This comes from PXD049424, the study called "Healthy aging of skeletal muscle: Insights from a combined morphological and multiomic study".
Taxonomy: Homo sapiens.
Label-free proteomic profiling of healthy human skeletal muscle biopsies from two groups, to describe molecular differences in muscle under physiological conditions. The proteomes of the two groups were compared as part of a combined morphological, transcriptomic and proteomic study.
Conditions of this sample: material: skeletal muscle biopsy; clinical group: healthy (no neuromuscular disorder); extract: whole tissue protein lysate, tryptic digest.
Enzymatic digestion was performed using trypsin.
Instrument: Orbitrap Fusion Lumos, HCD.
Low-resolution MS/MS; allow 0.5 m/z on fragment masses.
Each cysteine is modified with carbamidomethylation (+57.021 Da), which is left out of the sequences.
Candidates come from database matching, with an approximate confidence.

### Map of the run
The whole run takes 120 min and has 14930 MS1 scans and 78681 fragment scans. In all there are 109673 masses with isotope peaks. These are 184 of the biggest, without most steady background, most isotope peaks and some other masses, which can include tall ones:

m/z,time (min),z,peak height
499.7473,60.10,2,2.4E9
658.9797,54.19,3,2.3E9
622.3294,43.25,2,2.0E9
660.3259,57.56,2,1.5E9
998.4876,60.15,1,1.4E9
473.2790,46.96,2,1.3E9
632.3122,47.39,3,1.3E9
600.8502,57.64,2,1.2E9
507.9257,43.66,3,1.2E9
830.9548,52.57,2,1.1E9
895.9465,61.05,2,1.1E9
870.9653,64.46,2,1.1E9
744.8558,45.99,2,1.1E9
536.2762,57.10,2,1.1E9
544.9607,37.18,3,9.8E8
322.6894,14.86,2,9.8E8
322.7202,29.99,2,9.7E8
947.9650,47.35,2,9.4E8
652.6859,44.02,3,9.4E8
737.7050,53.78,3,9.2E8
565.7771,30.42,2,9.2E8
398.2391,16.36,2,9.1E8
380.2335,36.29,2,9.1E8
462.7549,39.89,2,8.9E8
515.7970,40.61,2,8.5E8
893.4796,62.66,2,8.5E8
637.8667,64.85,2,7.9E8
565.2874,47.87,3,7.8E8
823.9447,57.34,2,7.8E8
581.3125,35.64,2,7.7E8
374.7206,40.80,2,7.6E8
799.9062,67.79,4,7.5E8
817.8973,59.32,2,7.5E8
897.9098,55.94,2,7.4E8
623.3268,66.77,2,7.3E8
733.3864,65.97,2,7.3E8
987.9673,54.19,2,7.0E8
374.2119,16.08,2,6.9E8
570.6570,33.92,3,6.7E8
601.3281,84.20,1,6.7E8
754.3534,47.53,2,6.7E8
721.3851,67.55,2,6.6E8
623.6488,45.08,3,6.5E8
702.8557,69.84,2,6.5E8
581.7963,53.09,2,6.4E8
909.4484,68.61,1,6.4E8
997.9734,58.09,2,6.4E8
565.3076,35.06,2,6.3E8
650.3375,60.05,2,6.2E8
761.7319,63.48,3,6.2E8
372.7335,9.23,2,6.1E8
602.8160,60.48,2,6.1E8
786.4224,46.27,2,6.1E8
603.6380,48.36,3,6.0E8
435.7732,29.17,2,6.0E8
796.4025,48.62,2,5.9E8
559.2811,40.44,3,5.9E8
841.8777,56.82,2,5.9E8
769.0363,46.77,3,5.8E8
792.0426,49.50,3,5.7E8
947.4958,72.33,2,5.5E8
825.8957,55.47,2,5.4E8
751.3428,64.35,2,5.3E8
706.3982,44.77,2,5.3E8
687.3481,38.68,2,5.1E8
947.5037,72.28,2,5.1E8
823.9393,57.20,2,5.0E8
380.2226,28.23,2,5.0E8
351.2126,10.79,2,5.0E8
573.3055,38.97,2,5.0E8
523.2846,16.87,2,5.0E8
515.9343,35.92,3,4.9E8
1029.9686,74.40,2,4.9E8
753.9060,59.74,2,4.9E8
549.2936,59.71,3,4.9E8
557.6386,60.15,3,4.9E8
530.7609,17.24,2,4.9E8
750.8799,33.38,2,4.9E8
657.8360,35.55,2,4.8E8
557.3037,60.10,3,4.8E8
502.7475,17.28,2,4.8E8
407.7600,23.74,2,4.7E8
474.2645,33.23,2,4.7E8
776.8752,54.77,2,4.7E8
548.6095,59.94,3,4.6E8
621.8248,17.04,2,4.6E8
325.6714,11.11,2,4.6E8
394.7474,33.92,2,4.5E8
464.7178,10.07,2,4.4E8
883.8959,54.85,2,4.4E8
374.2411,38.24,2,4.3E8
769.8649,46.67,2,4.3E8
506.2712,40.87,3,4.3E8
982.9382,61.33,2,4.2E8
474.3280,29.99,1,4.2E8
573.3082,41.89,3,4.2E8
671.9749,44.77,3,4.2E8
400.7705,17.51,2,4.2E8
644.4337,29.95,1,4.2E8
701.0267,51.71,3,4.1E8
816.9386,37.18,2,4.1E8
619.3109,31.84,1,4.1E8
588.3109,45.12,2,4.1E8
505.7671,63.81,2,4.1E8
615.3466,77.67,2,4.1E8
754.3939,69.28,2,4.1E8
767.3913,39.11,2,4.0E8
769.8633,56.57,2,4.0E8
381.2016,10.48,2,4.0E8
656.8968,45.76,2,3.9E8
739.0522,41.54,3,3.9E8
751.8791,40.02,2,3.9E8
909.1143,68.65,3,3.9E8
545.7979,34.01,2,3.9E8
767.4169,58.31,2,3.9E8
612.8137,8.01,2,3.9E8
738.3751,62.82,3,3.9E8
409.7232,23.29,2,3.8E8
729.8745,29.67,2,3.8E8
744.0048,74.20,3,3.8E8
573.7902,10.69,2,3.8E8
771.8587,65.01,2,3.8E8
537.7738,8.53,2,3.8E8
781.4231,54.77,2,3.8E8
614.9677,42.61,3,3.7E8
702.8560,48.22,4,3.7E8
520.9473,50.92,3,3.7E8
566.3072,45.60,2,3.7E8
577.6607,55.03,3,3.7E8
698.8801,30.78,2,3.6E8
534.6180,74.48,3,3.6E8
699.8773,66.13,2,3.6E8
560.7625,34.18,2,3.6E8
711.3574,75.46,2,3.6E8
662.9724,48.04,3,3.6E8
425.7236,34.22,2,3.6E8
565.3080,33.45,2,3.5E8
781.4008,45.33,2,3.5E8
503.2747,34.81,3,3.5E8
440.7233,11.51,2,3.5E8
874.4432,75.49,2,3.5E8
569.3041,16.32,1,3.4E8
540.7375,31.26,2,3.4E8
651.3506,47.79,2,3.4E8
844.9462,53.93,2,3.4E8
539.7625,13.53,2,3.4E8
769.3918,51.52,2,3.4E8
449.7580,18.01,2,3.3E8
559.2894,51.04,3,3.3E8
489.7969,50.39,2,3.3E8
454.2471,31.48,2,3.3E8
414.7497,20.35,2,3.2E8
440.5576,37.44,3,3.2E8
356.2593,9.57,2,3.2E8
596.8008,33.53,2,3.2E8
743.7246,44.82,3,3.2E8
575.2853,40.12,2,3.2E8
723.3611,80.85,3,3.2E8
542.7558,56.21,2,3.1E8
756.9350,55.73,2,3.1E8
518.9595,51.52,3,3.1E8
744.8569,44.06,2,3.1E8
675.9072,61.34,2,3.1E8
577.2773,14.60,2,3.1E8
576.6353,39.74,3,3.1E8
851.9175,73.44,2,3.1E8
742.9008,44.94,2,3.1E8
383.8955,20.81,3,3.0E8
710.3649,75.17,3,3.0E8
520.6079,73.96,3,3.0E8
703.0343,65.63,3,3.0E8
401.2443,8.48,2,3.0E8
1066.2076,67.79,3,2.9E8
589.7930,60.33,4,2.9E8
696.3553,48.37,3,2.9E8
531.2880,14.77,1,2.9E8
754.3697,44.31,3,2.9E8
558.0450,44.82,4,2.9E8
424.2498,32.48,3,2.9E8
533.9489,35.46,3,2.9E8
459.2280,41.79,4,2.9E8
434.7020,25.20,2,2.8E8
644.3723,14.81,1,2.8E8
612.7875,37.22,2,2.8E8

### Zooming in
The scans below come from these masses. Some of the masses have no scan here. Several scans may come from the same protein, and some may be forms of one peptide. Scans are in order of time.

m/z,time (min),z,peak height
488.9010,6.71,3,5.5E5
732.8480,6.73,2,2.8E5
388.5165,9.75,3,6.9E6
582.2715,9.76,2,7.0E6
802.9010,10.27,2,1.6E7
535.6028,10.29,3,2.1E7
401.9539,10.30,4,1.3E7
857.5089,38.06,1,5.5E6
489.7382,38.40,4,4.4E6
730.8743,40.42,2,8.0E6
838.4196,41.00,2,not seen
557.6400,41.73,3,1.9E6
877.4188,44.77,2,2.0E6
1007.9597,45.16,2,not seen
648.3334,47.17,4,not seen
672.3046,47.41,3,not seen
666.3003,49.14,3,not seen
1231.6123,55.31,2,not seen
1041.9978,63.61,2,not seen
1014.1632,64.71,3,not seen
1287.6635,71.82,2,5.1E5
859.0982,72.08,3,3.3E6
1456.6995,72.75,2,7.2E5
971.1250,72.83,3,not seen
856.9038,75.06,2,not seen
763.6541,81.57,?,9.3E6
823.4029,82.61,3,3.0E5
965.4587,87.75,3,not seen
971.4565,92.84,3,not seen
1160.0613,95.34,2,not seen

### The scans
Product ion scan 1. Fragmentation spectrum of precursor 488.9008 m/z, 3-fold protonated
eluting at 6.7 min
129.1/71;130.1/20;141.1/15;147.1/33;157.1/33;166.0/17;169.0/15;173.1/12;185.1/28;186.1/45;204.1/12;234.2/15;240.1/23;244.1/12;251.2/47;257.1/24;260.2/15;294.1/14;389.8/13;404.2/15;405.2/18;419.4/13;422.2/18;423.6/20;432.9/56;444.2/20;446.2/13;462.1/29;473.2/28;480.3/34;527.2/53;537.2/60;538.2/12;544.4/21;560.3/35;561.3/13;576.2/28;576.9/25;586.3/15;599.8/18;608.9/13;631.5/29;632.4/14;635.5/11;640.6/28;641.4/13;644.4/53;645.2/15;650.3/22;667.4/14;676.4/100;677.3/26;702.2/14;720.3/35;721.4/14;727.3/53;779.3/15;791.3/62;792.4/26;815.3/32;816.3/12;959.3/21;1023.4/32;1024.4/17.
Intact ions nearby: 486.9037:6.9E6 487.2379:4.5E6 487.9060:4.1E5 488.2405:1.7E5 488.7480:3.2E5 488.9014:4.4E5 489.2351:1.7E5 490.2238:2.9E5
Marked peaks: y1 = 147.1; y2 = 294.1; y3 = 422.2; y4 = 537.2; y5 = 650.3; y6 = 779.3; y8 = 1023.4; y9++ = 576.2; y11++ = 676.4; b2 = 185.1; b7 = 815.3; b10++ = 586.3; y1-H2O = 129.1; y3-H2O = 404.2; y3-NH3 = 405.2; y11-H2O++ = 667.4; a2 = 157.1; y4 M+1 = 538.2; b7 M+1 = 816.3; y8 M+1 = 1024.4
ID: IAEKDEEIDQM[Oxidation]K (confidence 0.99)
Protein: Myosin-1 (MYH1, P12882)

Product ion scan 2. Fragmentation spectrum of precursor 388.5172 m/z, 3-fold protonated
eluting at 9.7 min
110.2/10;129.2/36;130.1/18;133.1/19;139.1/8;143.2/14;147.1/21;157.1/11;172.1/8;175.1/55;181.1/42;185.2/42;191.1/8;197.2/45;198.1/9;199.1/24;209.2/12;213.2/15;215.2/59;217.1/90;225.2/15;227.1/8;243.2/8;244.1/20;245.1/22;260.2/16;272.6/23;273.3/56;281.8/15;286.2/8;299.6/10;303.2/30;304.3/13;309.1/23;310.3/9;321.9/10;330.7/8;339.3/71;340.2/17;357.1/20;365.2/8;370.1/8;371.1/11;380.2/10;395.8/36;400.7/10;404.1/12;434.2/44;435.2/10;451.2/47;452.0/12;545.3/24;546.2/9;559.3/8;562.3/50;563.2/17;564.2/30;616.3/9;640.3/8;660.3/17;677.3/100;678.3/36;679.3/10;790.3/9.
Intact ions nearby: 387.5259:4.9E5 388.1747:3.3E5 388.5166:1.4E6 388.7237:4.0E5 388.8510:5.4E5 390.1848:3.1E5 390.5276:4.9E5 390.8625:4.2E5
Marked peaks: y1 = 175.1; y2 = 303.2; y3 = 434.2; y4 = 562.3; y4++ = 281.8; y5 = 677.3; y5++ = 339.3; y6 = 790.3; y6++ = 395.8; b2 = 245.1; b4++ = 244.1; y1-H2O = 157.1; y2-NH3 = 286.2; y4-NH3 = 545.3; y5-NH3 = 660.3; b2-H2O = 227.1; a2 = 217.1; y3 M+1 = 435.2; y4-NH3 M+1 = 546.2; y4 M+1 = 563.2; y5 M+1 = 678.3
ID: DEEIDQMKR (confidence 0.99)
Protein: Myosin-1 (MYH1, P12882)

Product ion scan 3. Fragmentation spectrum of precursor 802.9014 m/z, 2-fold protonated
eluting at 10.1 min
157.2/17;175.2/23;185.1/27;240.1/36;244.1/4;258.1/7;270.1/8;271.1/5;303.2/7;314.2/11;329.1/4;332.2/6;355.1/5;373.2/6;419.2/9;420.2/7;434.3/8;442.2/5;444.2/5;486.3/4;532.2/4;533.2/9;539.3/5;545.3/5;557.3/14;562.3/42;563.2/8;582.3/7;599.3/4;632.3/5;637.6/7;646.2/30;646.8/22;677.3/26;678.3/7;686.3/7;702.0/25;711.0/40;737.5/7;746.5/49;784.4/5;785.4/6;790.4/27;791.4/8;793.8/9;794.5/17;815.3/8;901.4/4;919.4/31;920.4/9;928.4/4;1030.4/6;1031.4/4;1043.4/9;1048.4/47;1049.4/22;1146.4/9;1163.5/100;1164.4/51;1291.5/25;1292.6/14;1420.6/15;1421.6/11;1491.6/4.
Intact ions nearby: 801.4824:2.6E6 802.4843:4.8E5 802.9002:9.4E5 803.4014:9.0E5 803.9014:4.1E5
Against scan 2, this peptide measures about 441.26 Da heavier. Shared peaks include that scan's y1, y2, y3, y4, y5 and y6. Shifted by that mass: scan 2's b2 to 686.3 (b6 here).
Marked peaks: y1 = 175.2; y2 = 303.2; y3 = 434.3; y4 = 562.3; y5 = 677.3; y6 = 790.4; y7 = 919.4; y8 = 1048.4; y9 = 1163.5; y9++ = 582.3; y10 = 1291.5; y10++ = 646.2; y11 = 1420.6; y11++ = 711.0; y12 = 1491.6; y12++ = 746.5; b2 = 185.1; b3 = 314.2; b4 = 442.2; b5 = 557.3; b6 = 686.3; b7 = 815.3; b8 = 928.4; b9 = 1043.4; y4-NH3 = 545.3; y7-H2O = 901.4; y8-H2O = 1030.4; y9-NH3 = 1146.4; y11-H2O++ = 702.0; y12-H2O++ = 737.5; b5-H2O = 539.3; a2 or y1-H2O = 157.2; precursor-H2O++ = 793.8; y4 M+1 = 563.2; y5 M+1 = 678.3; y6 M+1 = 791.4; y7 M+1 = 920.4; y8 M+1 = 1049.4; y9 M+1 = 1164.4; y10 M+1 = 1292.6; y11 M+1 = 1421.6
ID: IAEKDEEIDQMKR (confidence 0.99)
Protein: Myosin-1 (MYH1, P12882)

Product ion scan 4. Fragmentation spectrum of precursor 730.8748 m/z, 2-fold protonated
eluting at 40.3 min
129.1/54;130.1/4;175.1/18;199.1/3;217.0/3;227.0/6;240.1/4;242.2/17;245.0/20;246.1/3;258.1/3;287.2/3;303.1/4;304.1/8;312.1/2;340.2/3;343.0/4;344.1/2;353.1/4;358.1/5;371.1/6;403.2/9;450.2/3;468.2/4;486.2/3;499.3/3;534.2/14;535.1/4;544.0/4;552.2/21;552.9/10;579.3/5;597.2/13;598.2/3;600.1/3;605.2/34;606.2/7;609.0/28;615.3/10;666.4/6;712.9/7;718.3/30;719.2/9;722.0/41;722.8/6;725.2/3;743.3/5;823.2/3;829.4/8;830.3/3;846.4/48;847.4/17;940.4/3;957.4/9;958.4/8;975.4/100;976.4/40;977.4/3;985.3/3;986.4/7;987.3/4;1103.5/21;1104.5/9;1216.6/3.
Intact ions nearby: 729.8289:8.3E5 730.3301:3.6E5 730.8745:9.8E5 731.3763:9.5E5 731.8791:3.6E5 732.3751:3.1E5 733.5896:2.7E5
Marked peaks: y1 = 175.1; y2 = 304.1; y3 = 403.2; y4 = 534.2; y5 = 605.2; y6 = 718.3; y7 = 846.4; y8 = 975.4; y9 = 1103.5; y9++ = 552.2; y10 = 1216.6; y10++ = 609.0; y11++ = 666.4; b2 = 245.0; b3 = 358.1; b4 = 486.2; b5 = 615.3; b6 = 743.3; y7-NH3 = 829.4; y8-H2O = 957.4; b2-H2O = 227.0; b3-H2O = 340.2; b4-H2O = 468.2; b5-H2O = 597.2; b6-H2O = 725.2; a2 = 217.0; precursor-H2O++ = 722.0; y4 M+1 = 535.1; y5 M+1 = 606.2; y6 M+1 = 719.2; y7-NH3 M+1 = 830.3; y7 M+1 = 847.4; y8 M+1 = 976.4; y9 M+1 = 1104.5
ID: EDLKEQLAMVER (confidence 0.99)
Protein: Myosin-1 (MYH1, P12882) (or a close relative)

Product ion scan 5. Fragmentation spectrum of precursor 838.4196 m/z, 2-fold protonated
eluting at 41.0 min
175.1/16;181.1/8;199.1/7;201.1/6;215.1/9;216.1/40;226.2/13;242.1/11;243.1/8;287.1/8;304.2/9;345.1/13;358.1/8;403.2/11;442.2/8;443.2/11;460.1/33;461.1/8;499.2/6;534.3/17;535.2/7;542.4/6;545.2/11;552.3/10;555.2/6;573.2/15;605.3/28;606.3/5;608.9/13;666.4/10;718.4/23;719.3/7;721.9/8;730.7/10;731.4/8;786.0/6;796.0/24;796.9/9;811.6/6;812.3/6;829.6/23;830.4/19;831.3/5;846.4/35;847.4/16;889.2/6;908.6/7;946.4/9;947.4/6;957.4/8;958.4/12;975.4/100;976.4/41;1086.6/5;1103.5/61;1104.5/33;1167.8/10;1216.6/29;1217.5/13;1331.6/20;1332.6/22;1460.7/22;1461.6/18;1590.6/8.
Compared with scan 4, the neutral mass is about 215.09 Da heavier. The peaks in common include that scan's y6, y7, y8, y9, y9++, y10, y10++ and y11++. Moved by the same mass: that scan's b2 to 460.1 (b4 here), b3 to 573.2 (b5 here), b6 to 958.4 (b8 here).
Marked peaks: y1 = 175.1; y2 = 304.2; y3 = 403.2; y4 = 534.3; y5 = 605.3; y6 = 718.4; y7 = 846.4; y8 = 975.4; y9 = 1103.5; y9++ = 552.3; y10 = 1216.6; y10++ = 608.9; y11 = 1331.6; y11++ = 666.4; y12 = 1460.7; y12++ = 730.7; b2 = 216.1; b3 = 345.1; b4 = 460.1; b5 = 573.2; b8 = 958.4; y2-NH3 = 287.1; y8-H2O = 957.4; y9-NH3 = 1086.6; y12-H2O++ = 721.9; y13-H2O++ = 786.0; b2-NH3 = 199.1; b4-H2O = 442.2; b4-NH3 = 443.2; b5-H2O = 555.2; b7-H2O = 812.3; a5 = 545.2; precursor-H2O++ = 829.6; b4 M+1 = 461.1; y4 M+1 = 535.2; y5 M+1 = 606.3; y6 M+1 = 719.3; y7 M+1 = 847.4; y8 M+1 = 976.4; y9 M+1 = 1104.5; y10 M+1 = 1217.5; y12 M+1 = 1461.6
ID: SQEDLKEQLAMVER (confidence 0.99)
Protein: Myosin-1 (MYH1, P12882) (or a close relative)

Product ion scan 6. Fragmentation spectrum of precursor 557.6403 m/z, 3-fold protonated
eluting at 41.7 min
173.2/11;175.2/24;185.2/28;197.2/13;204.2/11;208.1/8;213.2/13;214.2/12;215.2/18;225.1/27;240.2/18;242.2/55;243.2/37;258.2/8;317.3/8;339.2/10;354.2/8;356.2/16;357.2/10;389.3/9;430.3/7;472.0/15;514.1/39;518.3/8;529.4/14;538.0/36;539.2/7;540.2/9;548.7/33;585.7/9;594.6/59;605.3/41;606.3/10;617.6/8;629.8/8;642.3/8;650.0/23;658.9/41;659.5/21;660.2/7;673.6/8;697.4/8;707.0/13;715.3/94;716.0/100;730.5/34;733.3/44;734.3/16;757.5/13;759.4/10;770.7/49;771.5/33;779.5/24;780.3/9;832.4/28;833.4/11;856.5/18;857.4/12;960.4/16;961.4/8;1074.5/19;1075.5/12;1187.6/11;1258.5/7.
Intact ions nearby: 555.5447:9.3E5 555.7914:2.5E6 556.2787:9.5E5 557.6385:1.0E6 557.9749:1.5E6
Marked peaks: y1 = 175.2; y3 = 389.3; y4 = 518.3; y5 = 605.3; y6 = 733.3; y7 = 832.4; y8 = 960.4; y9 = 1074.5; y9++ = 538.0; y10 = 1187.6; y10++ = 594.6; y11++ = 658.9; y12++ = 715.3; y13++ = 779.5; b2 = 242.2; b11++ = 642.3; y11-H2O++ = 650.0; b2-NH3 = 225.1; y5 M+1 = 606.3; y6 M+1 = 734.3; y7 M+1 = 833.4; y8 M+1 = 961.4; y9 M+1 = 1075.5
ID: IQLELNQVKSEVDR (confidence 0.99)
Protein: Myosin-1 (MYH1, P12882) (or a close relative)

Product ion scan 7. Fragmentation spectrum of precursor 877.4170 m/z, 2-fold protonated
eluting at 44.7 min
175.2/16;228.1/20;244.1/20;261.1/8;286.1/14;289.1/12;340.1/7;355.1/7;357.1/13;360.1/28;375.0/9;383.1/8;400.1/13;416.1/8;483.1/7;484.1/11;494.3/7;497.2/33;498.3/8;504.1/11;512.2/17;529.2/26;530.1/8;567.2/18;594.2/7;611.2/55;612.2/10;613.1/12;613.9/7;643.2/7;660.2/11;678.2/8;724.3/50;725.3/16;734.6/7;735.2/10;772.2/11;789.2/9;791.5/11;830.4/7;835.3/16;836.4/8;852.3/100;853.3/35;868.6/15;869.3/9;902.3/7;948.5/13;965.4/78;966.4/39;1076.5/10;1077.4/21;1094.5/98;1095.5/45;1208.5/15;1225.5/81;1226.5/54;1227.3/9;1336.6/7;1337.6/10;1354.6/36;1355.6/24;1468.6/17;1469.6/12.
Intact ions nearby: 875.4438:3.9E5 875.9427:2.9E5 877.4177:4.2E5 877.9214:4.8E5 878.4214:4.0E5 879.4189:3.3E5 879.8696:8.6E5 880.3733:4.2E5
Marked peaks: y1 = 175.2; y2 = 289.1; y3 = 360.1; y4 = 497.2; y5 = 611.2; y6 = 724.3; y7 = 852.3; y8 = 965.4; y8++ = 483.1; y9 = 1094.5; y10 = 1225.5; y10++ = 613.1; y11 = 1354.6; y11++ = 678.2; y12 = 1468.6; y12++ = 735.2; y13++ = 791.5; b3 = 286.1; b4 = 400.1; b5 = 529.2; b6 = 660.2; b7 = 789.2; b8 = 902.3; y5-NH3 = 594.2; y7-NH3 = 835.3; y8-NH3 = 948.5; y9-H2O = 1076.5; y9-NH3 = 1077.4; y10-NH3 = 1208.5; y11-H2O = 1336.6; y11-NH3 = 1337.6; b4-NH3 = 383.1; b5-NH3 = 512.2; b6-NH3 = 643.2; b7-NH3 = 772.2; precursor-H2O++ = 868.6; precursor-NH3++ = 869.3; y4 M+1 = 498.3; b5 M+1 = 530.1; y5 M+1 = 612.2; y6 M+1 = 725.3; y7-NH3 M+1 = 836.4; y7 M+1 = 853.3; y8 M+1 = 966.4; y9 M+1 = 1095.5; y10 M+1 = 1226.5; y11 M+1 = 1355.6; y12 M+1 = 1469.6
ID: GDLNEMEIQLNHANR (confidence 0.99)
Protein: Myosin-1 (MYH1, P12882) (or a close relative)

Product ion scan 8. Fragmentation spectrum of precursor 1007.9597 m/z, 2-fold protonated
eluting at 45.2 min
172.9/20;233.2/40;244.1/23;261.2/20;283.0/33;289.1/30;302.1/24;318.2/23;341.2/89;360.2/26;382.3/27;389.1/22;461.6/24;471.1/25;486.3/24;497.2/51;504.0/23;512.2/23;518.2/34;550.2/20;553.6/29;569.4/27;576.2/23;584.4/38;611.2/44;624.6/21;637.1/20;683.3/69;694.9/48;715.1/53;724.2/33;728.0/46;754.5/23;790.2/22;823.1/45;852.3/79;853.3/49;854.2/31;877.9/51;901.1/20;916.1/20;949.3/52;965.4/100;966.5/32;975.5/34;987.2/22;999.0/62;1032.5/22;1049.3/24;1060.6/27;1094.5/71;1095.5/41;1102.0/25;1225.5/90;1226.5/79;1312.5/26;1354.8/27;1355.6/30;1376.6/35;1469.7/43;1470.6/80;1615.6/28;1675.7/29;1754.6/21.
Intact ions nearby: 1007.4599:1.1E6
Marked peaks: y2 = 289.1; y3 = 360.2; y4 = 497.2; y5 = 611.2; y6 = 724.2; y7 = 852.3; y8 = 965.4; y9 = 1094.5; y10 = 1225.5; y11 = 1354.8; y12 = 1469.7; y15 = 1754.6; y15++ = 877.9; b2 = 261.2; b3 = 318.2; b7 = 790.2; precursor-H2O++ = 999.0; y7 M+1 = 853.3; y8 M+1 = 966.5; y9 M+1 = 1095.5; y10 M+1 = 1226.5
ID: MEGDLN[Deamidated]EMEIQLNHANR (confidence 0.50); or MEGDLNEMEIQ[Deamidated]LNHANR (confidence 0.25); or MEGDLNEMEIQLNHANR picked at isotope +1 (confidence 0.10)
Protein: Myosin-1 (MYH1, P12882) (or a close relative)

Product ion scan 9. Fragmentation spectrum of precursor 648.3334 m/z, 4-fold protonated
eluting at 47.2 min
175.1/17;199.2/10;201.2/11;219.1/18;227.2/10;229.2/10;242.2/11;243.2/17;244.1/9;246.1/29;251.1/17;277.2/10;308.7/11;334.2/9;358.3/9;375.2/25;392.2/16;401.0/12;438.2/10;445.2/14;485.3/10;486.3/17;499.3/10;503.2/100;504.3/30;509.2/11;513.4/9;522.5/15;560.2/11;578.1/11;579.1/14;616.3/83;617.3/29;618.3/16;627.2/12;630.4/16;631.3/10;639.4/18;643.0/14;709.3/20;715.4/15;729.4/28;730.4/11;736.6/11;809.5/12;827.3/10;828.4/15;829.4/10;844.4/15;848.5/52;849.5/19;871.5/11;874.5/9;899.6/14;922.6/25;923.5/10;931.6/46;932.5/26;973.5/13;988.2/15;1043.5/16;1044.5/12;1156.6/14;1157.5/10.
Marked peaks: y1 = 175.1; y2 = 246.1; y3 = 375.2; y4 = 503.2; y5 = 616.3; y5++ = 308.7; y6 = 729.4; y7 = 844.4; y8 = 973.5; b4 = 499.3; b6 = 715.4; b7 = 828.4; b9 = 1043.5; b9++ = 522.5; b10 = 1156.6; b10++ = 579.1; b11++ = 643.0; b14++ = 809.5; b16++ = 931.6; b17++ = 988.2; b16-H2O++ = 922.6; a2 = 229.2; y4 M+1 = 504.3; y5 M+1 = 617.3; y6 M+1 = 730.4; b10 M+1 = 1157.5
ID: KKLETDISQIQGEM[Oxidation]EDIIQEAR (confidence 0.99)
Protein: Myosin-1 (MYH1, P12882)

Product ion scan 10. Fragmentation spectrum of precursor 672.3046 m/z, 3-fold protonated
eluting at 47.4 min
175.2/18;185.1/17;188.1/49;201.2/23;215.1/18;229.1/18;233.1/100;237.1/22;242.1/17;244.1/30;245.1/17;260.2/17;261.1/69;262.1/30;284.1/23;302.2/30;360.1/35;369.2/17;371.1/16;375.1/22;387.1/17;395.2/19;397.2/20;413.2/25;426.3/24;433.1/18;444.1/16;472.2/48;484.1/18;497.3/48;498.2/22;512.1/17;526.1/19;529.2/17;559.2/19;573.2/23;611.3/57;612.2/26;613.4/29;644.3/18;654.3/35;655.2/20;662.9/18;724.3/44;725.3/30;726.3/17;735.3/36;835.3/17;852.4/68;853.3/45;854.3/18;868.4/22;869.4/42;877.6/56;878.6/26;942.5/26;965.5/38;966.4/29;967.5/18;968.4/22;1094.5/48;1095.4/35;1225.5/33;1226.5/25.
Against scan 7, this peptide measures about 261.07 Da heavier. Shared peaks include that scan's y5, y6, y7, y8, y9, y10, y10++ and y12++.
Marked peaks: y1 = 175.2; y3 = 360.1; y4 = 497.3; y5 = 611.3; y6 = 724.3; y7 = 852.4; y8 = 965.5; y9 = 1094.5; y10 = 1225.5; y10++ = 613.4; y12++ = 735.3; y15++ = 877.6; y16++ = 942.5; b2 = 261.1; b4 = 433.1; b9++ = 526.1; y7-NH3 = 835.3; b10-H2O++ = 573.2; a2 = 233.1; y5 M+1 = 612.2; y7 M+1 = 853.3; y8 M+1 = 966.4; y9 M+1 = 1095.4; y10 M+1 = 1226.5
ID: MEGDLN[Deamidated]EMEIQLNHANR (confidence 0.65); or MEGDLNEMEIQ[Deamidated]LNHANR (confidence 0.15); or MEGDLNEMEIQLNHANR picked at isotope +1 (confidence 0.10)
Protein: Myosin-1 (MYH1, P12882) (or a close relative)

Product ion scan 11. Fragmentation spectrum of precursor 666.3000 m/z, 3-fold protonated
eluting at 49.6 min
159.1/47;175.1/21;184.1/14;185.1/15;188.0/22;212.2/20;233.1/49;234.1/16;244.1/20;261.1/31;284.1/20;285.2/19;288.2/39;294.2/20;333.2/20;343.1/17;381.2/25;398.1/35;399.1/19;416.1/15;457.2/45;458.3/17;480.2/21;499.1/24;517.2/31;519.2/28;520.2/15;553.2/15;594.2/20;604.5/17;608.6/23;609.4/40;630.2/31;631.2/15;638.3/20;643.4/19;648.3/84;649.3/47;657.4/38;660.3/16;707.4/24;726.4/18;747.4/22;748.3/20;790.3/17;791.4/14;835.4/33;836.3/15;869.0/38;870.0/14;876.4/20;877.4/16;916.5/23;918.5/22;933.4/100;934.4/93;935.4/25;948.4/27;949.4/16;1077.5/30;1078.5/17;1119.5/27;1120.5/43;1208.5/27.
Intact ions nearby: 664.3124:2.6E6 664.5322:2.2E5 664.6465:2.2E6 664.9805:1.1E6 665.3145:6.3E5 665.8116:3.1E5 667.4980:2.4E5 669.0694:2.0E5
Marked peaks: no ion series assigned
ID: unassigned

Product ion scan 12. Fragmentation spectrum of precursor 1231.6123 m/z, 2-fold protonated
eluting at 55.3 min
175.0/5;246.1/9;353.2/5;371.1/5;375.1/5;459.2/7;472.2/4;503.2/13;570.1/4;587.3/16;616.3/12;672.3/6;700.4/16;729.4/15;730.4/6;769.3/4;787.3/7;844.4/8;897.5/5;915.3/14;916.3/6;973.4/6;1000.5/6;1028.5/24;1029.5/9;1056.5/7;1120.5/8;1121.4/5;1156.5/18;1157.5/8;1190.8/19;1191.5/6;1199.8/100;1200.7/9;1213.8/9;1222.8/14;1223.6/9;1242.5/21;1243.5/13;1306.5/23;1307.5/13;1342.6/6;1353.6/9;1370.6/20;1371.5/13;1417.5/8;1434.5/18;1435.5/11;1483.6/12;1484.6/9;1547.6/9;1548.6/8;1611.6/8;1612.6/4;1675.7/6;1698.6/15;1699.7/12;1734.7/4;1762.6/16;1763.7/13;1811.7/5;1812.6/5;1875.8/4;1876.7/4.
Against scan 9, the neutral mass is about 128.09 Da lighter. Recurring here: that scan's y1, y2, y3, y4, y5, y6, y7 and y8. Moved by the same mass: that scan's b4 to 371.1 (b3 here), b6 to 587.3 (b5 here), b7 to 700.4 (b6 here), b9 to 915.3 (b8 here), b10 to 1028.5 (b9 here).
Marked peaks: y1 = 175.0; y2 = 246.1; y3 = 375.1; y4 = 503.2; y5 = 616.3; y6 = 729.4; y7 = 844.4; y8 = 973.4; y9 = 1120.5; y11 = 1306.5; y12 = 1434.5; y13 = 1547.6; y14 = 1675.7; y15 = 1762.6; y16 = 1875.8; b3 = 371.1; b4 = 472.2; b5 = 587.3; b6 = 700.4; b7 = 787.3; b8 = 915.3; b9 = 1028.5; b10 = 1156.5; b12 = 1342.6; y12-NH3 = 1417.5; b3-H2O = 353.2; b5-NH3 = 570.1; b7-H2O = 769.3; b8-H2O = 897.5; a6 = 672.3; a9 = 1000.5; precursor-H2O++ = 1222.8; y6 M+1 = 730.4; b8 M+1 = 916.3; b9 M+1 = 1029.5; y9 M+1 = 1121.4; b10 M+1 = 1157.5; y11 M+1 = 1307.5; y12 M+1 = 1435.5; y13 M+1 = 1548.6; y15 M+1 = 1763.7; y16 M+1 = 1876.7
ID: KLETDISQIQGEM[Oxidation]EDIIQEAR (confidence 0.99)
Protein: Myosin-1 (MYH1, P12882)

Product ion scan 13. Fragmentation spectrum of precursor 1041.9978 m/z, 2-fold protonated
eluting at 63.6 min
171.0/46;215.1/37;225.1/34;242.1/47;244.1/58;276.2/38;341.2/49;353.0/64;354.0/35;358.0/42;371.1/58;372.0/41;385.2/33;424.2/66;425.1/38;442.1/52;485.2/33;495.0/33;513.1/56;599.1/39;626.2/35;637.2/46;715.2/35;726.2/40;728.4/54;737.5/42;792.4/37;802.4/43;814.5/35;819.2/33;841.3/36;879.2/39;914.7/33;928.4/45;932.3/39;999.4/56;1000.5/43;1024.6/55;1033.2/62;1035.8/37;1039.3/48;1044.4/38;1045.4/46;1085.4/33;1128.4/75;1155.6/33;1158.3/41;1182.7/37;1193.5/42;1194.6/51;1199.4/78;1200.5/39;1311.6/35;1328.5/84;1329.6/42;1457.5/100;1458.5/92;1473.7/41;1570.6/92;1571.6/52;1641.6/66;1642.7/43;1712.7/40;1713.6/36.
Marked peaks: y5 = 599.1; y7 = 841.3; y8 = 928.4; y9 = 999.4; y10 = 1128.4; y11 = 1199.4; y12 = 1328.5; y13 = 1457.5; y14 = 1570.6; y15 = 1641.6; y16 = 1712.7; b3 = 371.1; b4 = 442.1; b5 = 513.1; b6 = 626.2; b3-H2O = 353.0; a2 = 215.1; precursor-H2O++ = 1033.2; y9 M+1 = 1000.5; y11 M+1 = 1200.5; y12 M+1 = 1329.6; y13 M+1 = 1458.5; y14 M+1 = 1571.6; y15 M+1 = 1642.7; y16 M+1 = 1713.6
ID: ELQAALEEAEASLEHEEGK (confidence 0.50); or EIQAALEEAEASLEHEEGK (confidence 0.50)
Protein: Myosin-1 (MYH1, P12882) (or a close relative)

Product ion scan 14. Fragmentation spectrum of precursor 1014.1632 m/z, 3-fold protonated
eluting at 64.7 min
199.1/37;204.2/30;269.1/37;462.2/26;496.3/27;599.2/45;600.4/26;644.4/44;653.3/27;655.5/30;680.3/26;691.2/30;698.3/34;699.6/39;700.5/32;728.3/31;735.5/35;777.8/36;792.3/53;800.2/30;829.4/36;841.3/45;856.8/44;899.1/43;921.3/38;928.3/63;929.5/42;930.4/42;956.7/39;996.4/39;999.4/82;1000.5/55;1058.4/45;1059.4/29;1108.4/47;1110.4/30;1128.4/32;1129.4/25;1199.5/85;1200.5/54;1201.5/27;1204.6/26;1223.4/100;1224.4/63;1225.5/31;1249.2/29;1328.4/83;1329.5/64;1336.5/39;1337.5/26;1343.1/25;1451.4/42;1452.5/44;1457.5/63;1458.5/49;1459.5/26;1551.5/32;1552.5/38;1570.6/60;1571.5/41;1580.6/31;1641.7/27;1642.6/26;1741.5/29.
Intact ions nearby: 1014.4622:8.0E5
Marked peaks: y2 = 204.2; y4 = 462.2; y5 = 599.2; y6 = 728.3; y7 = 841.3; y8 = 928.3; y9 = 999.4; y10 = 1128.4; y12 = 1328.4; y13 = 1457.5; y14 = 1570.6; y15 = 1641.7; y24++ = 1343.1; b13++ = 735.5; b14++ = 792.3; b17++ = 956.7; b11-H2O++ = 655.5; y16++ or b15++ = 856.8; y17++ or b16++ = 921.3; y11 or b10 = 1199.5; y8 M+1 = 929.5; y9 M+1 = 1000.5; y10 M+1 = 1129.4; y12 M+1 = 1329.5; y13 M+1 = 1458.5; y14 M+1 = 1571.5; y15 M+1 = 1642.6
ID: KQVEQEKSELQAALEEAEASLEHEEGK picked at isotope +1 (confidence 0.55); or KQVEQ[Deamidated]EKSELQAALEEAEASLEHEEGK (confidence 0.15); or KQ[Deamidated]VEQEKSELQAALEEAEASLEHEEGK (confidence 0.10); or KQVEQEKSELQ[Deamidated]AALEEAEASLEHEEGK (confidence 0.10)
Protein: Myosin-1 (MYH1, P12882)

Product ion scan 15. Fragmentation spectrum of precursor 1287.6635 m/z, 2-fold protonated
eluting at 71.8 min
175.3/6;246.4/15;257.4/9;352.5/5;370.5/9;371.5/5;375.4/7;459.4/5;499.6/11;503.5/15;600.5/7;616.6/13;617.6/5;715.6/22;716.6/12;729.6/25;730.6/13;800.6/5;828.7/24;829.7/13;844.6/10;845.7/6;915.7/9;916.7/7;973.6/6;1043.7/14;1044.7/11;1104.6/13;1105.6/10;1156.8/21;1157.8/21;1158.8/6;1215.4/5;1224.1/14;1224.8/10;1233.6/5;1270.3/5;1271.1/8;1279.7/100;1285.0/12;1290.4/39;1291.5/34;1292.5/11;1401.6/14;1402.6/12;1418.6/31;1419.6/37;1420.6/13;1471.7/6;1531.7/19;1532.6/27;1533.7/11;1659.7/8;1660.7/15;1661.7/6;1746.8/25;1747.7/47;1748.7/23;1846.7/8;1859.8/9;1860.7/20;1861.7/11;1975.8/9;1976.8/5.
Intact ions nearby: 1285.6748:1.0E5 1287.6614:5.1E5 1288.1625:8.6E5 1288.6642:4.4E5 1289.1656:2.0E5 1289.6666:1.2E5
Compared with scan 9, the neutral mass is about 15.99 Da lighter. The peaks in common include scan 9's y1, y2, y3, y4, y5, y6, y7 and y8.
Marked peaks: y1 = 175.3; y2 = 246.4; y3 = 375.4; y4 = 503.5; y5 = 616.6; y6 = 729.6; y7 = 844.6; y8 = 973.6; y9 = 1104.6; y10 = 1233.6; y11 = 1290.4; y12 = 1418.6; y13 = 1531.7; y14 = 1659.7; y15 = 1746.8; y16 = 1859.8; y21++ = 1224.1; b2 = 257.4; b3 = 370.5; b4 = 499.6; b5 = 600.5; b6 = 715.6; b7 = 828.7; b8 = 915.7; b9 = 1043.7; b10 = 1156.8; b11 = 1285.0; y12-NH3 = 1401.6; b3-H2O = 352.5; a7 = 800.6; y5 M+1 = 617.6; b6 M+1 = 716.6; y6 M+1 = 730.6; b7 M+1 = 829.7; y7 M+1 = 845.7; b8 M+1 = 916.7; b9 M+1 = 1044.7; y9 M+1 = 1105.6; y11 M+1 = 1291.5; y12-NH3 M+1 = 1402.6
ID: KKLETDISQIQGEMEDIIQEAR (confidence 0.99)
Protein: Myosin-1 (MYH1, P12882)

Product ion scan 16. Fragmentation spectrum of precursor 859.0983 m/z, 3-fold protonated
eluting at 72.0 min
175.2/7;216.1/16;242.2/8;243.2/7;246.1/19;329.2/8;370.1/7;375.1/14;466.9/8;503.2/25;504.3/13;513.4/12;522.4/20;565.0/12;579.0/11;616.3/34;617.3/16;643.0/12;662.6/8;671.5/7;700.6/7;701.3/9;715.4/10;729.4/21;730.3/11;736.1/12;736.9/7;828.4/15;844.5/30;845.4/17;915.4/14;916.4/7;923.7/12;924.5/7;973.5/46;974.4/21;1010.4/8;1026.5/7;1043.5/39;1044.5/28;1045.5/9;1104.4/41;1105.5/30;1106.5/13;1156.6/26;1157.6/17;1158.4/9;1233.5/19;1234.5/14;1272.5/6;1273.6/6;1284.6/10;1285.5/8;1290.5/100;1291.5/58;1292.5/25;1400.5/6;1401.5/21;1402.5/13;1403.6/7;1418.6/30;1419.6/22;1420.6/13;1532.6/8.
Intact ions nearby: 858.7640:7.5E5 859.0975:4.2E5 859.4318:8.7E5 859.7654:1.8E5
Marked peaks: y1 = 175.2; y2 = 246.1; y3 = 375.1; y4 = 503.2; y5 = 616.3; y6 = 729.4; y7 = 844.5; y8 = 973.5; y9 = 1104.4; y10 = 1233.5; y11 = 1290.5; y12 = 1418.6; b3 = 370.1; b6 = 715.4; b7 = 828.4; b8 = 915.4; b9 = 1043.5; b9++ = 522.4; b10 = 1156.6; b10++ = 579.0; b11 = 1284.6; b11++ = 643.0; b12++ = 671.5; b13++ = 736.1; b16++ = 923.7; y11-H2O = 1272.5; y12-NH3 = 1401.5; b9-NH3 = 1026.5; y12-NH3++ or y12-H2O++ = 701.3; y5 M+1 = 617.3; y6 M+1 = 730.3; y7 M+1 = 845.4; b8 M+1 = 916.4; y8 M+1 = 974.4; b9 M+1 = 1044.5; y9 M+1 = 1105.5; b10 M+1 = 1157.6; y10 M+1 = 1234.5; y11-H2O M+1 = 1273.6; b11 M+1 = 1285.5; y11 M+1 = 1291.5; y12-NH3 M+1 = 1402.5; y12 M+1 = 1419.6
ID: KKLETDISQIQGEMEDIIQEAR picked at isotope +1 (confidence 0.40); or KKLETDISQIQGEMEDIIQ[Deamidated]EAR (confidence 0.30); or KKLETDISQIQ[Deamidated]GEMEDIIQEAR (confidence 0.10)
Protein: Myosin-1 (MYH1, P12882), if the peptide is right

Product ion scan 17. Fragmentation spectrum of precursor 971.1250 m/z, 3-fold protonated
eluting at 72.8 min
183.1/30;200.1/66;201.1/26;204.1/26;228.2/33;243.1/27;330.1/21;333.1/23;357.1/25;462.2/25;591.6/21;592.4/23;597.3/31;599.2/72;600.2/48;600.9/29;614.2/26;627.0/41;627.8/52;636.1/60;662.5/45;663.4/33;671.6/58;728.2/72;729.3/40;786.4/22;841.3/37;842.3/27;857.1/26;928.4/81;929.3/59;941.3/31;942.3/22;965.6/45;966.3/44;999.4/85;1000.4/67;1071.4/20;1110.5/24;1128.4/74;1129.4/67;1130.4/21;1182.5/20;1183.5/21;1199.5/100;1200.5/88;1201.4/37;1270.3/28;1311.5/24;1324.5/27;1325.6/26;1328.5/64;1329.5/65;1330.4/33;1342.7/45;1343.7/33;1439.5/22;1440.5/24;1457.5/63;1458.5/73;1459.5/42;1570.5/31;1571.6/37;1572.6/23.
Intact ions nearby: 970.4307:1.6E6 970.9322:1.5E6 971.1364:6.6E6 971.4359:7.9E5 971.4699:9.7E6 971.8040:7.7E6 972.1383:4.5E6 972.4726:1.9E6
Marked peaks: y2 = 204.1; y3 = 333.1; y4 = 462.2; y5 = 599.2; y6 = 728.2; y7 = 841.3; y8 = 928.4; y9 = 999.4; y10 = 1128.4; y12 = 1328.5; y13 = 1457.5; y14 = 1570.5; y24++ = 1342.7; b2 = 228.2; b3 = 357.1; b4++ = 243.1; b5 = 614.2; b9 = 1071.4; y10-H2O = 1110.5; y12-NH3 = 1311.5; y13-H2O = 1439.5; b8-NH3 = 941.3; b12-NH3 = 1324.5; a2 = 200.1; b15++ or y16++ = 857.1; b10-NH3 or y11-NH3 = 1182.5; y11 or b10 = 1199.5; y8 M+1 = 929.3; b8-NH3 M+1 = 942.3; y9 M+1 = 1000.4; y10 M+1 = 1129.4; b12-NH3 M+1 = 1325.6; y12 M+1 = 1329.5; y14 M+1 = 1571.6
ID: QVEQEKSELQAALEEAEASLEHEEGK (confidence 0.90)
Protein: Myosin-1 (MYH1, P12882)

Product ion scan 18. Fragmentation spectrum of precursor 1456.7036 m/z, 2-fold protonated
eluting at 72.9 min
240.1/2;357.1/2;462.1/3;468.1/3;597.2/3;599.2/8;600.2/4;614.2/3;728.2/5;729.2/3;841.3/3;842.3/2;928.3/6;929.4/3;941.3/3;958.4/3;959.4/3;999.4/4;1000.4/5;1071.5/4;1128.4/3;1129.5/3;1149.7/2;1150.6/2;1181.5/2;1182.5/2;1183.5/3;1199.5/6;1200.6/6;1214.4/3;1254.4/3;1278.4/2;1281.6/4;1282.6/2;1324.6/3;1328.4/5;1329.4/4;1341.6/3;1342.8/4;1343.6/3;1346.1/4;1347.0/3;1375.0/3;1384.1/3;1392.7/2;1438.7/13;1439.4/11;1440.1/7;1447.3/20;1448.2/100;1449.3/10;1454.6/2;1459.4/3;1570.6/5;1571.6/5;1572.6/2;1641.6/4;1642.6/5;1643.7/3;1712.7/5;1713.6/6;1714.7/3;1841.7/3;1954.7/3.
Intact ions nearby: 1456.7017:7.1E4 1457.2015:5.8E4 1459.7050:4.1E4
Against scan 17, the neutral mass is about 1.04 Da heavier. The peaks in common include scan 17's y5, y6, y7, y8, y9, y10, y12 and y14.
Marked peaks: y4 = 462.1; y5 = 599.2; y6 = 728.2; y7 = 841.3; y8 = 928.3; y9 = 999.4; y10 = 1128.4; y11 = 1199.5; y12 = 1328.4; y14 = 1570.6; y15 = 1641.6; y16 = 1712.7; y17 = 1841.7; y18 = 1954.7; b3 = 357.1; b5 = 614.2; b8 = 958.4; b9 = 1071.5; b15 = 1713.6; y11-H2O = 1181.5; y13-H2O = 1439.4; b4-NH3 = 468.1; b5-NH3 = 597.2; b8-NH3 = 941.3; b10-NH3 = 1183.5; b11-NH3 = 1254.4; b12-H2O = 1324.6; b13-NH3 = 1438.7; precursor-H2O++ = 1447.3; y5 M+1 = 600.2; y7 M+1 = 842.3; y8 M+1 = 929.4; y11 M+1 = 1200.6; y12 M+1 = 1329.4; y14 M+1 = 1571.6; y15 M+1 = 1642.6; b15 M+1 = 1714.7
ID: QVEQEKSELQ[Deamidated]AALEEAEASLEHEEGK (confidence 0.75); or QVEQEKSELQAALEEAEASLEHEEGK picked at isotope +1 (confidence 0.15)
Protein: Myosin-1 (MYH1, P12882)

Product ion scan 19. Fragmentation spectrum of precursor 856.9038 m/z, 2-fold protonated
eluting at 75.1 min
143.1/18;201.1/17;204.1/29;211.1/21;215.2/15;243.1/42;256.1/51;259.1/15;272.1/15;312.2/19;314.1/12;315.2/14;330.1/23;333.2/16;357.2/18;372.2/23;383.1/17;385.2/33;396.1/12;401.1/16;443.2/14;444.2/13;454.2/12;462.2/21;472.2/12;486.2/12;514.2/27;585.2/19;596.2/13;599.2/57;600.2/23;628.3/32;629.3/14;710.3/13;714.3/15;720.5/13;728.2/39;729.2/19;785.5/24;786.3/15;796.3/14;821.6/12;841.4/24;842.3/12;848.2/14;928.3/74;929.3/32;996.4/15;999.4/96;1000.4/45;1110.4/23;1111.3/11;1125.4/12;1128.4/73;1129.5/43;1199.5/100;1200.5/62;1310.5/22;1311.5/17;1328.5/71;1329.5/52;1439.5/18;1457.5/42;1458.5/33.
Against scan 17, the neutral mass is about 1198.56 Da lighter. Shared peaks include that scan's y5, y6, y7, y8, y9, y10, y12 and y13.
Marked peaks: y2 = 204.1; y3 = 333.2; y4 = 462.2; y5 = 599.2; y6 = 728.2; y7 = 841.4; y8 = 928.3; y9 = 999.4; y10 = 1128.4; y11 = 1199.5; y12 = 1328.5; y13 = 1457.5; y15++ = 821.6; b2 = 143.1; b3 = 256.1; b4 = 385.2; b5 = 514.2; b6 = 585.2; b7 = 714.3; y3-H2O = 315.2; y6-H2O = 710.3; y10-H2O = 1110.4; y12-H2O = 1310.5; a4 = 357.2; a5 = 486.2; y6 M+1 = 729.2; y7 M+1 = 842.3; y8 M+1 = 929.3; y9 M+1 = 1000.4; y10-H2O M+1 = 1111.3; y10 M+1 = 1129.5; y11 M+1 = 1200.5; y12 M+1 = 1329.5; y13 M+1 = 1458.5
ID: AALEEAEASLEHEEGK (confidence 0.99)
Protein: Myosin-1 (MYH1, P12882) (or a close relative)

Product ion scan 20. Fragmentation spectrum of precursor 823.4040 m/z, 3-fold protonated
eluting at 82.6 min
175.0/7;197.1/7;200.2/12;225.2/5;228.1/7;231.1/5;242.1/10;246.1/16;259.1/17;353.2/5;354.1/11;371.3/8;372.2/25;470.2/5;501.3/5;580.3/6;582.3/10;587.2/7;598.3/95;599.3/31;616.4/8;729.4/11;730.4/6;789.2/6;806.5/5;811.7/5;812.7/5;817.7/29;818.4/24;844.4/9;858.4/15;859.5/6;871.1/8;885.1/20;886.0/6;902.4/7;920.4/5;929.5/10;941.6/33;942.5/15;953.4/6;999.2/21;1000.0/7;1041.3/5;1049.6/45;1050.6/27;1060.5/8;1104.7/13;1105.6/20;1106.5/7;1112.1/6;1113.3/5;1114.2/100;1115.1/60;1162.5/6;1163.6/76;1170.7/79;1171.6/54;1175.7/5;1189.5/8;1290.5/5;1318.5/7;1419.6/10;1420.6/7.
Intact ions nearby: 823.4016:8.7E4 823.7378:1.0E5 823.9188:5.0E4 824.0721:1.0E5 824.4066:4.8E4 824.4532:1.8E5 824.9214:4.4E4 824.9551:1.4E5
Marked peaks: no ion series assigned
ID: unknown

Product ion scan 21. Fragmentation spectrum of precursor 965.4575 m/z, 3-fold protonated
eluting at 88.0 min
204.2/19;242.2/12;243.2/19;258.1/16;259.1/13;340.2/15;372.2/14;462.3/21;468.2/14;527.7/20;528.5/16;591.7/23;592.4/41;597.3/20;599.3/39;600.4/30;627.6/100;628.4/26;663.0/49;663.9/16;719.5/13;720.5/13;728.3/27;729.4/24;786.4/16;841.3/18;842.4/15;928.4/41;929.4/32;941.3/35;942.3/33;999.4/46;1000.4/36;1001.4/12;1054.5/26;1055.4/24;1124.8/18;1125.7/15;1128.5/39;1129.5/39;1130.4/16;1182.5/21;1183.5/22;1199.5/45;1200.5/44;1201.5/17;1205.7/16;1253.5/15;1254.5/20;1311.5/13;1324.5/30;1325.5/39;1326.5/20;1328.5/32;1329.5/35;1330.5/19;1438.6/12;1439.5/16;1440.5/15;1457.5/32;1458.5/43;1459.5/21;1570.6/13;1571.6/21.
Relative to scan 17, this peptide measures about 17.00 Da lighter. Recurring here: scan 17's y6, y7, y8, y9, y10, y12, y13 and y14. Moved by the same mass: that scan's b5 to 597.3, b9 to 1054.5.
Marked peaks: y2 = 204.2; y5 = 599.3; y6 = 728.3; y7 = 841.3; y8 = 928.4; y9 = 999.4; y10 = 1128.5; y11 = 1199.5; y12 = 1328.5; y13 = 1457.5; y14 = 1570.6; b4 = 468.2; b5 = 597.3; b8 = 941.3; b9 = 1054.5; b9++ = 527.7; b10 = 1182.5; b10++ = 591.7; b11 = 1253.5; b11++ = 627.6; b12 = 1324.5; b12++ = 663.0; b13++ = 719.5; y12-NH3 = 1311.5; y13-H2O = 1439.5; y4 or b8-H2O++ = 462.3; y9 M+1 = 1000.4; y13-H2O M+1 = 1440.5
ID: [Gln->pyro-Glu]-QVEQEKSELQAALEEAEASLEHEEGK (confidence 0.99)
Protein: Myosin-1 (MYH1, P12882)

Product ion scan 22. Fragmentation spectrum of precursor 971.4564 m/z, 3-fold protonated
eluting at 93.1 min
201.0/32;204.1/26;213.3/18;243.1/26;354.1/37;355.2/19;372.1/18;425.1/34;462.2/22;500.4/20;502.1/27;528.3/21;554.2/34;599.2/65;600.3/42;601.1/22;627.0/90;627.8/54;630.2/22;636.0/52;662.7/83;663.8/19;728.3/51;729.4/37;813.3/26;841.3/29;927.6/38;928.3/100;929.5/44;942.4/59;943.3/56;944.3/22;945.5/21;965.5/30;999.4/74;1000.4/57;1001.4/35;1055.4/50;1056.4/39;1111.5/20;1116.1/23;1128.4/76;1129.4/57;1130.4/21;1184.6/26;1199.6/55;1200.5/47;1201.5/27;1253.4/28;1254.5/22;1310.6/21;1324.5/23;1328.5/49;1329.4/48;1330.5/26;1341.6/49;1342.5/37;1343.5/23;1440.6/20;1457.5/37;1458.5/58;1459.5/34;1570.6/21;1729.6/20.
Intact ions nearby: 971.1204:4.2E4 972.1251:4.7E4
Relative to scan 17, this peptide measures about 0.99 Da heavier. The peaks in common include that scan's y6, y7, y8, y9, y10, y12, y13 and y14.
Marked peaks: y2 = 204.1; y4 = 462.2; y5 = 599.2; y6 = 728.3; y7 = 841.3; y8 = 928.3; y9 = 999.4; y9++ = 500.4; y10 = 1128.4; y11 = 1199.6; y12 = 1328.5; y13 = 1457.5; y14 = 1570.6; b6++ = 372.1; y10-NH3 = 1111.5; y12-H2O = 1310.6; y13-NH3 = 1440.6; b7-NH3 = 813.3; b8-NH3 = 942.4; b9-NH3 = 1055.4; b12-H2O = 1324.5; precursor-H2O+++ = 965.5; y9 M+1 = 1000.4; b9-NH3 M+1 = 1056.4; y10 M+1 = 1129.4; y12 M+1 = 1329.4
ID: QVEQ[Deamidated]EKSELQAALEEAEASLEHEEGK (confidence 0.70); or Q[Deamidated]VEQEKSELQAALEEAEASLEHEEGK (confidence 0.20)
Protein: Myosin-1 (MYH1, P12882)

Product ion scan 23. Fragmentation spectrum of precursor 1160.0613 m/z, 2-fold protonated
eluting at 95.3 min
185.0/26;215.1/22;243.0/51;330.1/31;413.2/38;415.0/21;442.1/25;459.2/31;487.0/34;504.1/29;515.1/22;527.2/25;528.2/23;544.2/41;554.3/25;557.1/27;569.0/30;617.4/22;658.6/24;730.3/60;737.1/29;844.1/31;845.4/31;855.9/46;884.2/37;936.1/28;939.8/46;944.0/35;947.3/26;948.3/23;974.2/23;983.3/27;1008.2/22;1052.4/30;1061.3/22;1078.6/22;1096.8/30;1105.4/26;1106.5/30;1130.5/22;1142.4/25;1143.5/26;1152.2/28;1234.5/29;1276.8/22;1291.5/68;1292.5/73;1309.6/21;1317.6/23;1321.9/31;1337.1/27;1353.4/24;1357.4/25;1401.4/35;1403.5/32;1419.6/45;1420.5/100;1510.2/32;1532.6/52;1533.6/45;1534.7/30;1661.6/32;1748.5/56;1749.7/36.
Marked peaks: y4 = 504.1; y5 = 617.4; y6 = 730.3; y7 = 845.4; y8 = 974.2; y9 = 1105.4; y10 = 1234.5; y11 = 1291.5; y12 = 1419.6; y13 = 1532.6; b2 = 243.0; b4 = 459.2; b5-H2O = 554.3; a2 = 215.1; a5 = 544.2; a12 = 1317.6; y13 M+1 = 1533.6
ID: LETDISQIQGEMEDIIQ[Deamidated]EAR (confidence 0.95)
Protein: Myosin-1 (MYH1, P12882)

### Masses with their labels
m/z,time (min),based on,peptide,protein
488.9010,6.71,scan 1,IAEKDEEIDQM[Oxidation]K,MYH1
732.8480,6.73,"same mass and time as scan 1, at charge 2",IAEKDEEIDQM[Oxidation]K,MYH1
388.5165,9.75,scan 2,DEEIDQMKR,MYH1
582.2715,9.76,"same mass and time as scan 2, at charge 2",DEEIDQMKR,MYH1
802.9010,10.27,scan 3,IAEKDEEIDQMKR,MYH1
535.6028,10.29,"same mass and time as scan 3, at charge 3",IAEKDEEIDQMKR,MYH1
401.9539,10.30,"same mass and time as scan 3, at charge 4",IAEKDEEIDQMKR,MYH1
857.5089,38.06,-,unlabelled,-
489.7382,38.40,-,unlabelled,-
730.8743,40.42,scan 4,EDLKEQLAMVER,MYH1 (or a close relative)
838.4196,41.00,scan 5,SQEDLKEQLAMVER,MYH1 (or a close relative)
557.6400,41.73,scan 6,IQLELNQVKSEVDR,MYH1 (or a close relative)
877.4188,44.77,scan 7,GDLNEMEIQLNHANR,MYH1 (or a close relative)
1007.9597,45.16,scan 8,MEGDLN[Deamidated]EMEIQLNHANR (modification uncertain),MYH1 (or a close relative)
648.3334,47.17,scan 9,KKLETDISQIQGEM[Oxidation]EDIIQEAR,MYH1
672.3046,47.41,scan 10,MEGDLN[Deamidated]EMEIQLNHANR (modification uncertain),MYH1 (or a close relative)
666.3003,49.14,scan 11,unlabelled,-
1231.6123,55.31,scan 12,KLETDISQIQGEM[Oxidation]EDIIQEAR,MYH1
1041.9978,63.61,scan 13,ELQAALEEAEASLEHEEGK (I or L uncertain),MYH1 (or a close relative)
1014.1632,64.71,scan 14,KQVEQEKSELQAALEEAEASLEHEEGK picked at isotope +1 (modification uncertain),MYH1
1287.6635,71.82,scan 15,KKLETDISQIQGEMEDIIQEAR,MYH1
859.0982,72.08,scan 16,KKLETDISQIQGEMEDIIQEAR picked at isotope +1 (only a guess),"MYH1, if the peptide is right"
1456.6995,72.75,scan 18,QVEQEKSELQ[Deamidated]AALEEAEASLEHEEGK (uncertain),MYH1
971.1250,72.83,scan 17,QVEQEKSELQAALEEAEASLEHEEGK,MYH1
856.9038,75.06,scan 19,AALEEAEASLEHEEGK,MYH1 (or a close relative)
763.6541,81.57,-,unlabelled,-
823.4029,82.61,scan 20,unlabelled,-
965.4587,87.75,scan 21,[Gln->pyro-Glu]-QVEQEKSELQAALEEAEASLEHEEGK,MYH1
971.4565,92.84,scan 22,QVEQ[Deamidated]EKSELQAALEEAEASLEHEEGK (site uncertain),MYH1
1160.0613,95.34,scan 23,LETDISQIQGEMEDIIQ[Deamidated]EAR,MYH1

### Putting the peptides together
- Scans 1, 2, 3, 4, 5, 6, 7, 8, 9, 10, 12, 13, 14, 15, 17, 18, 19, 21, 22 and 23: 15 peptides of Myosin-1 (MYH1, P12882). These scans cover residues 1535-1561, 1565-1578, 1580-1592, 1622-1638, 1667-1680 and 1732-1753 of its 1939 residues. 7 of the peptides could also come from a close relative. Scan 16 may belong here too.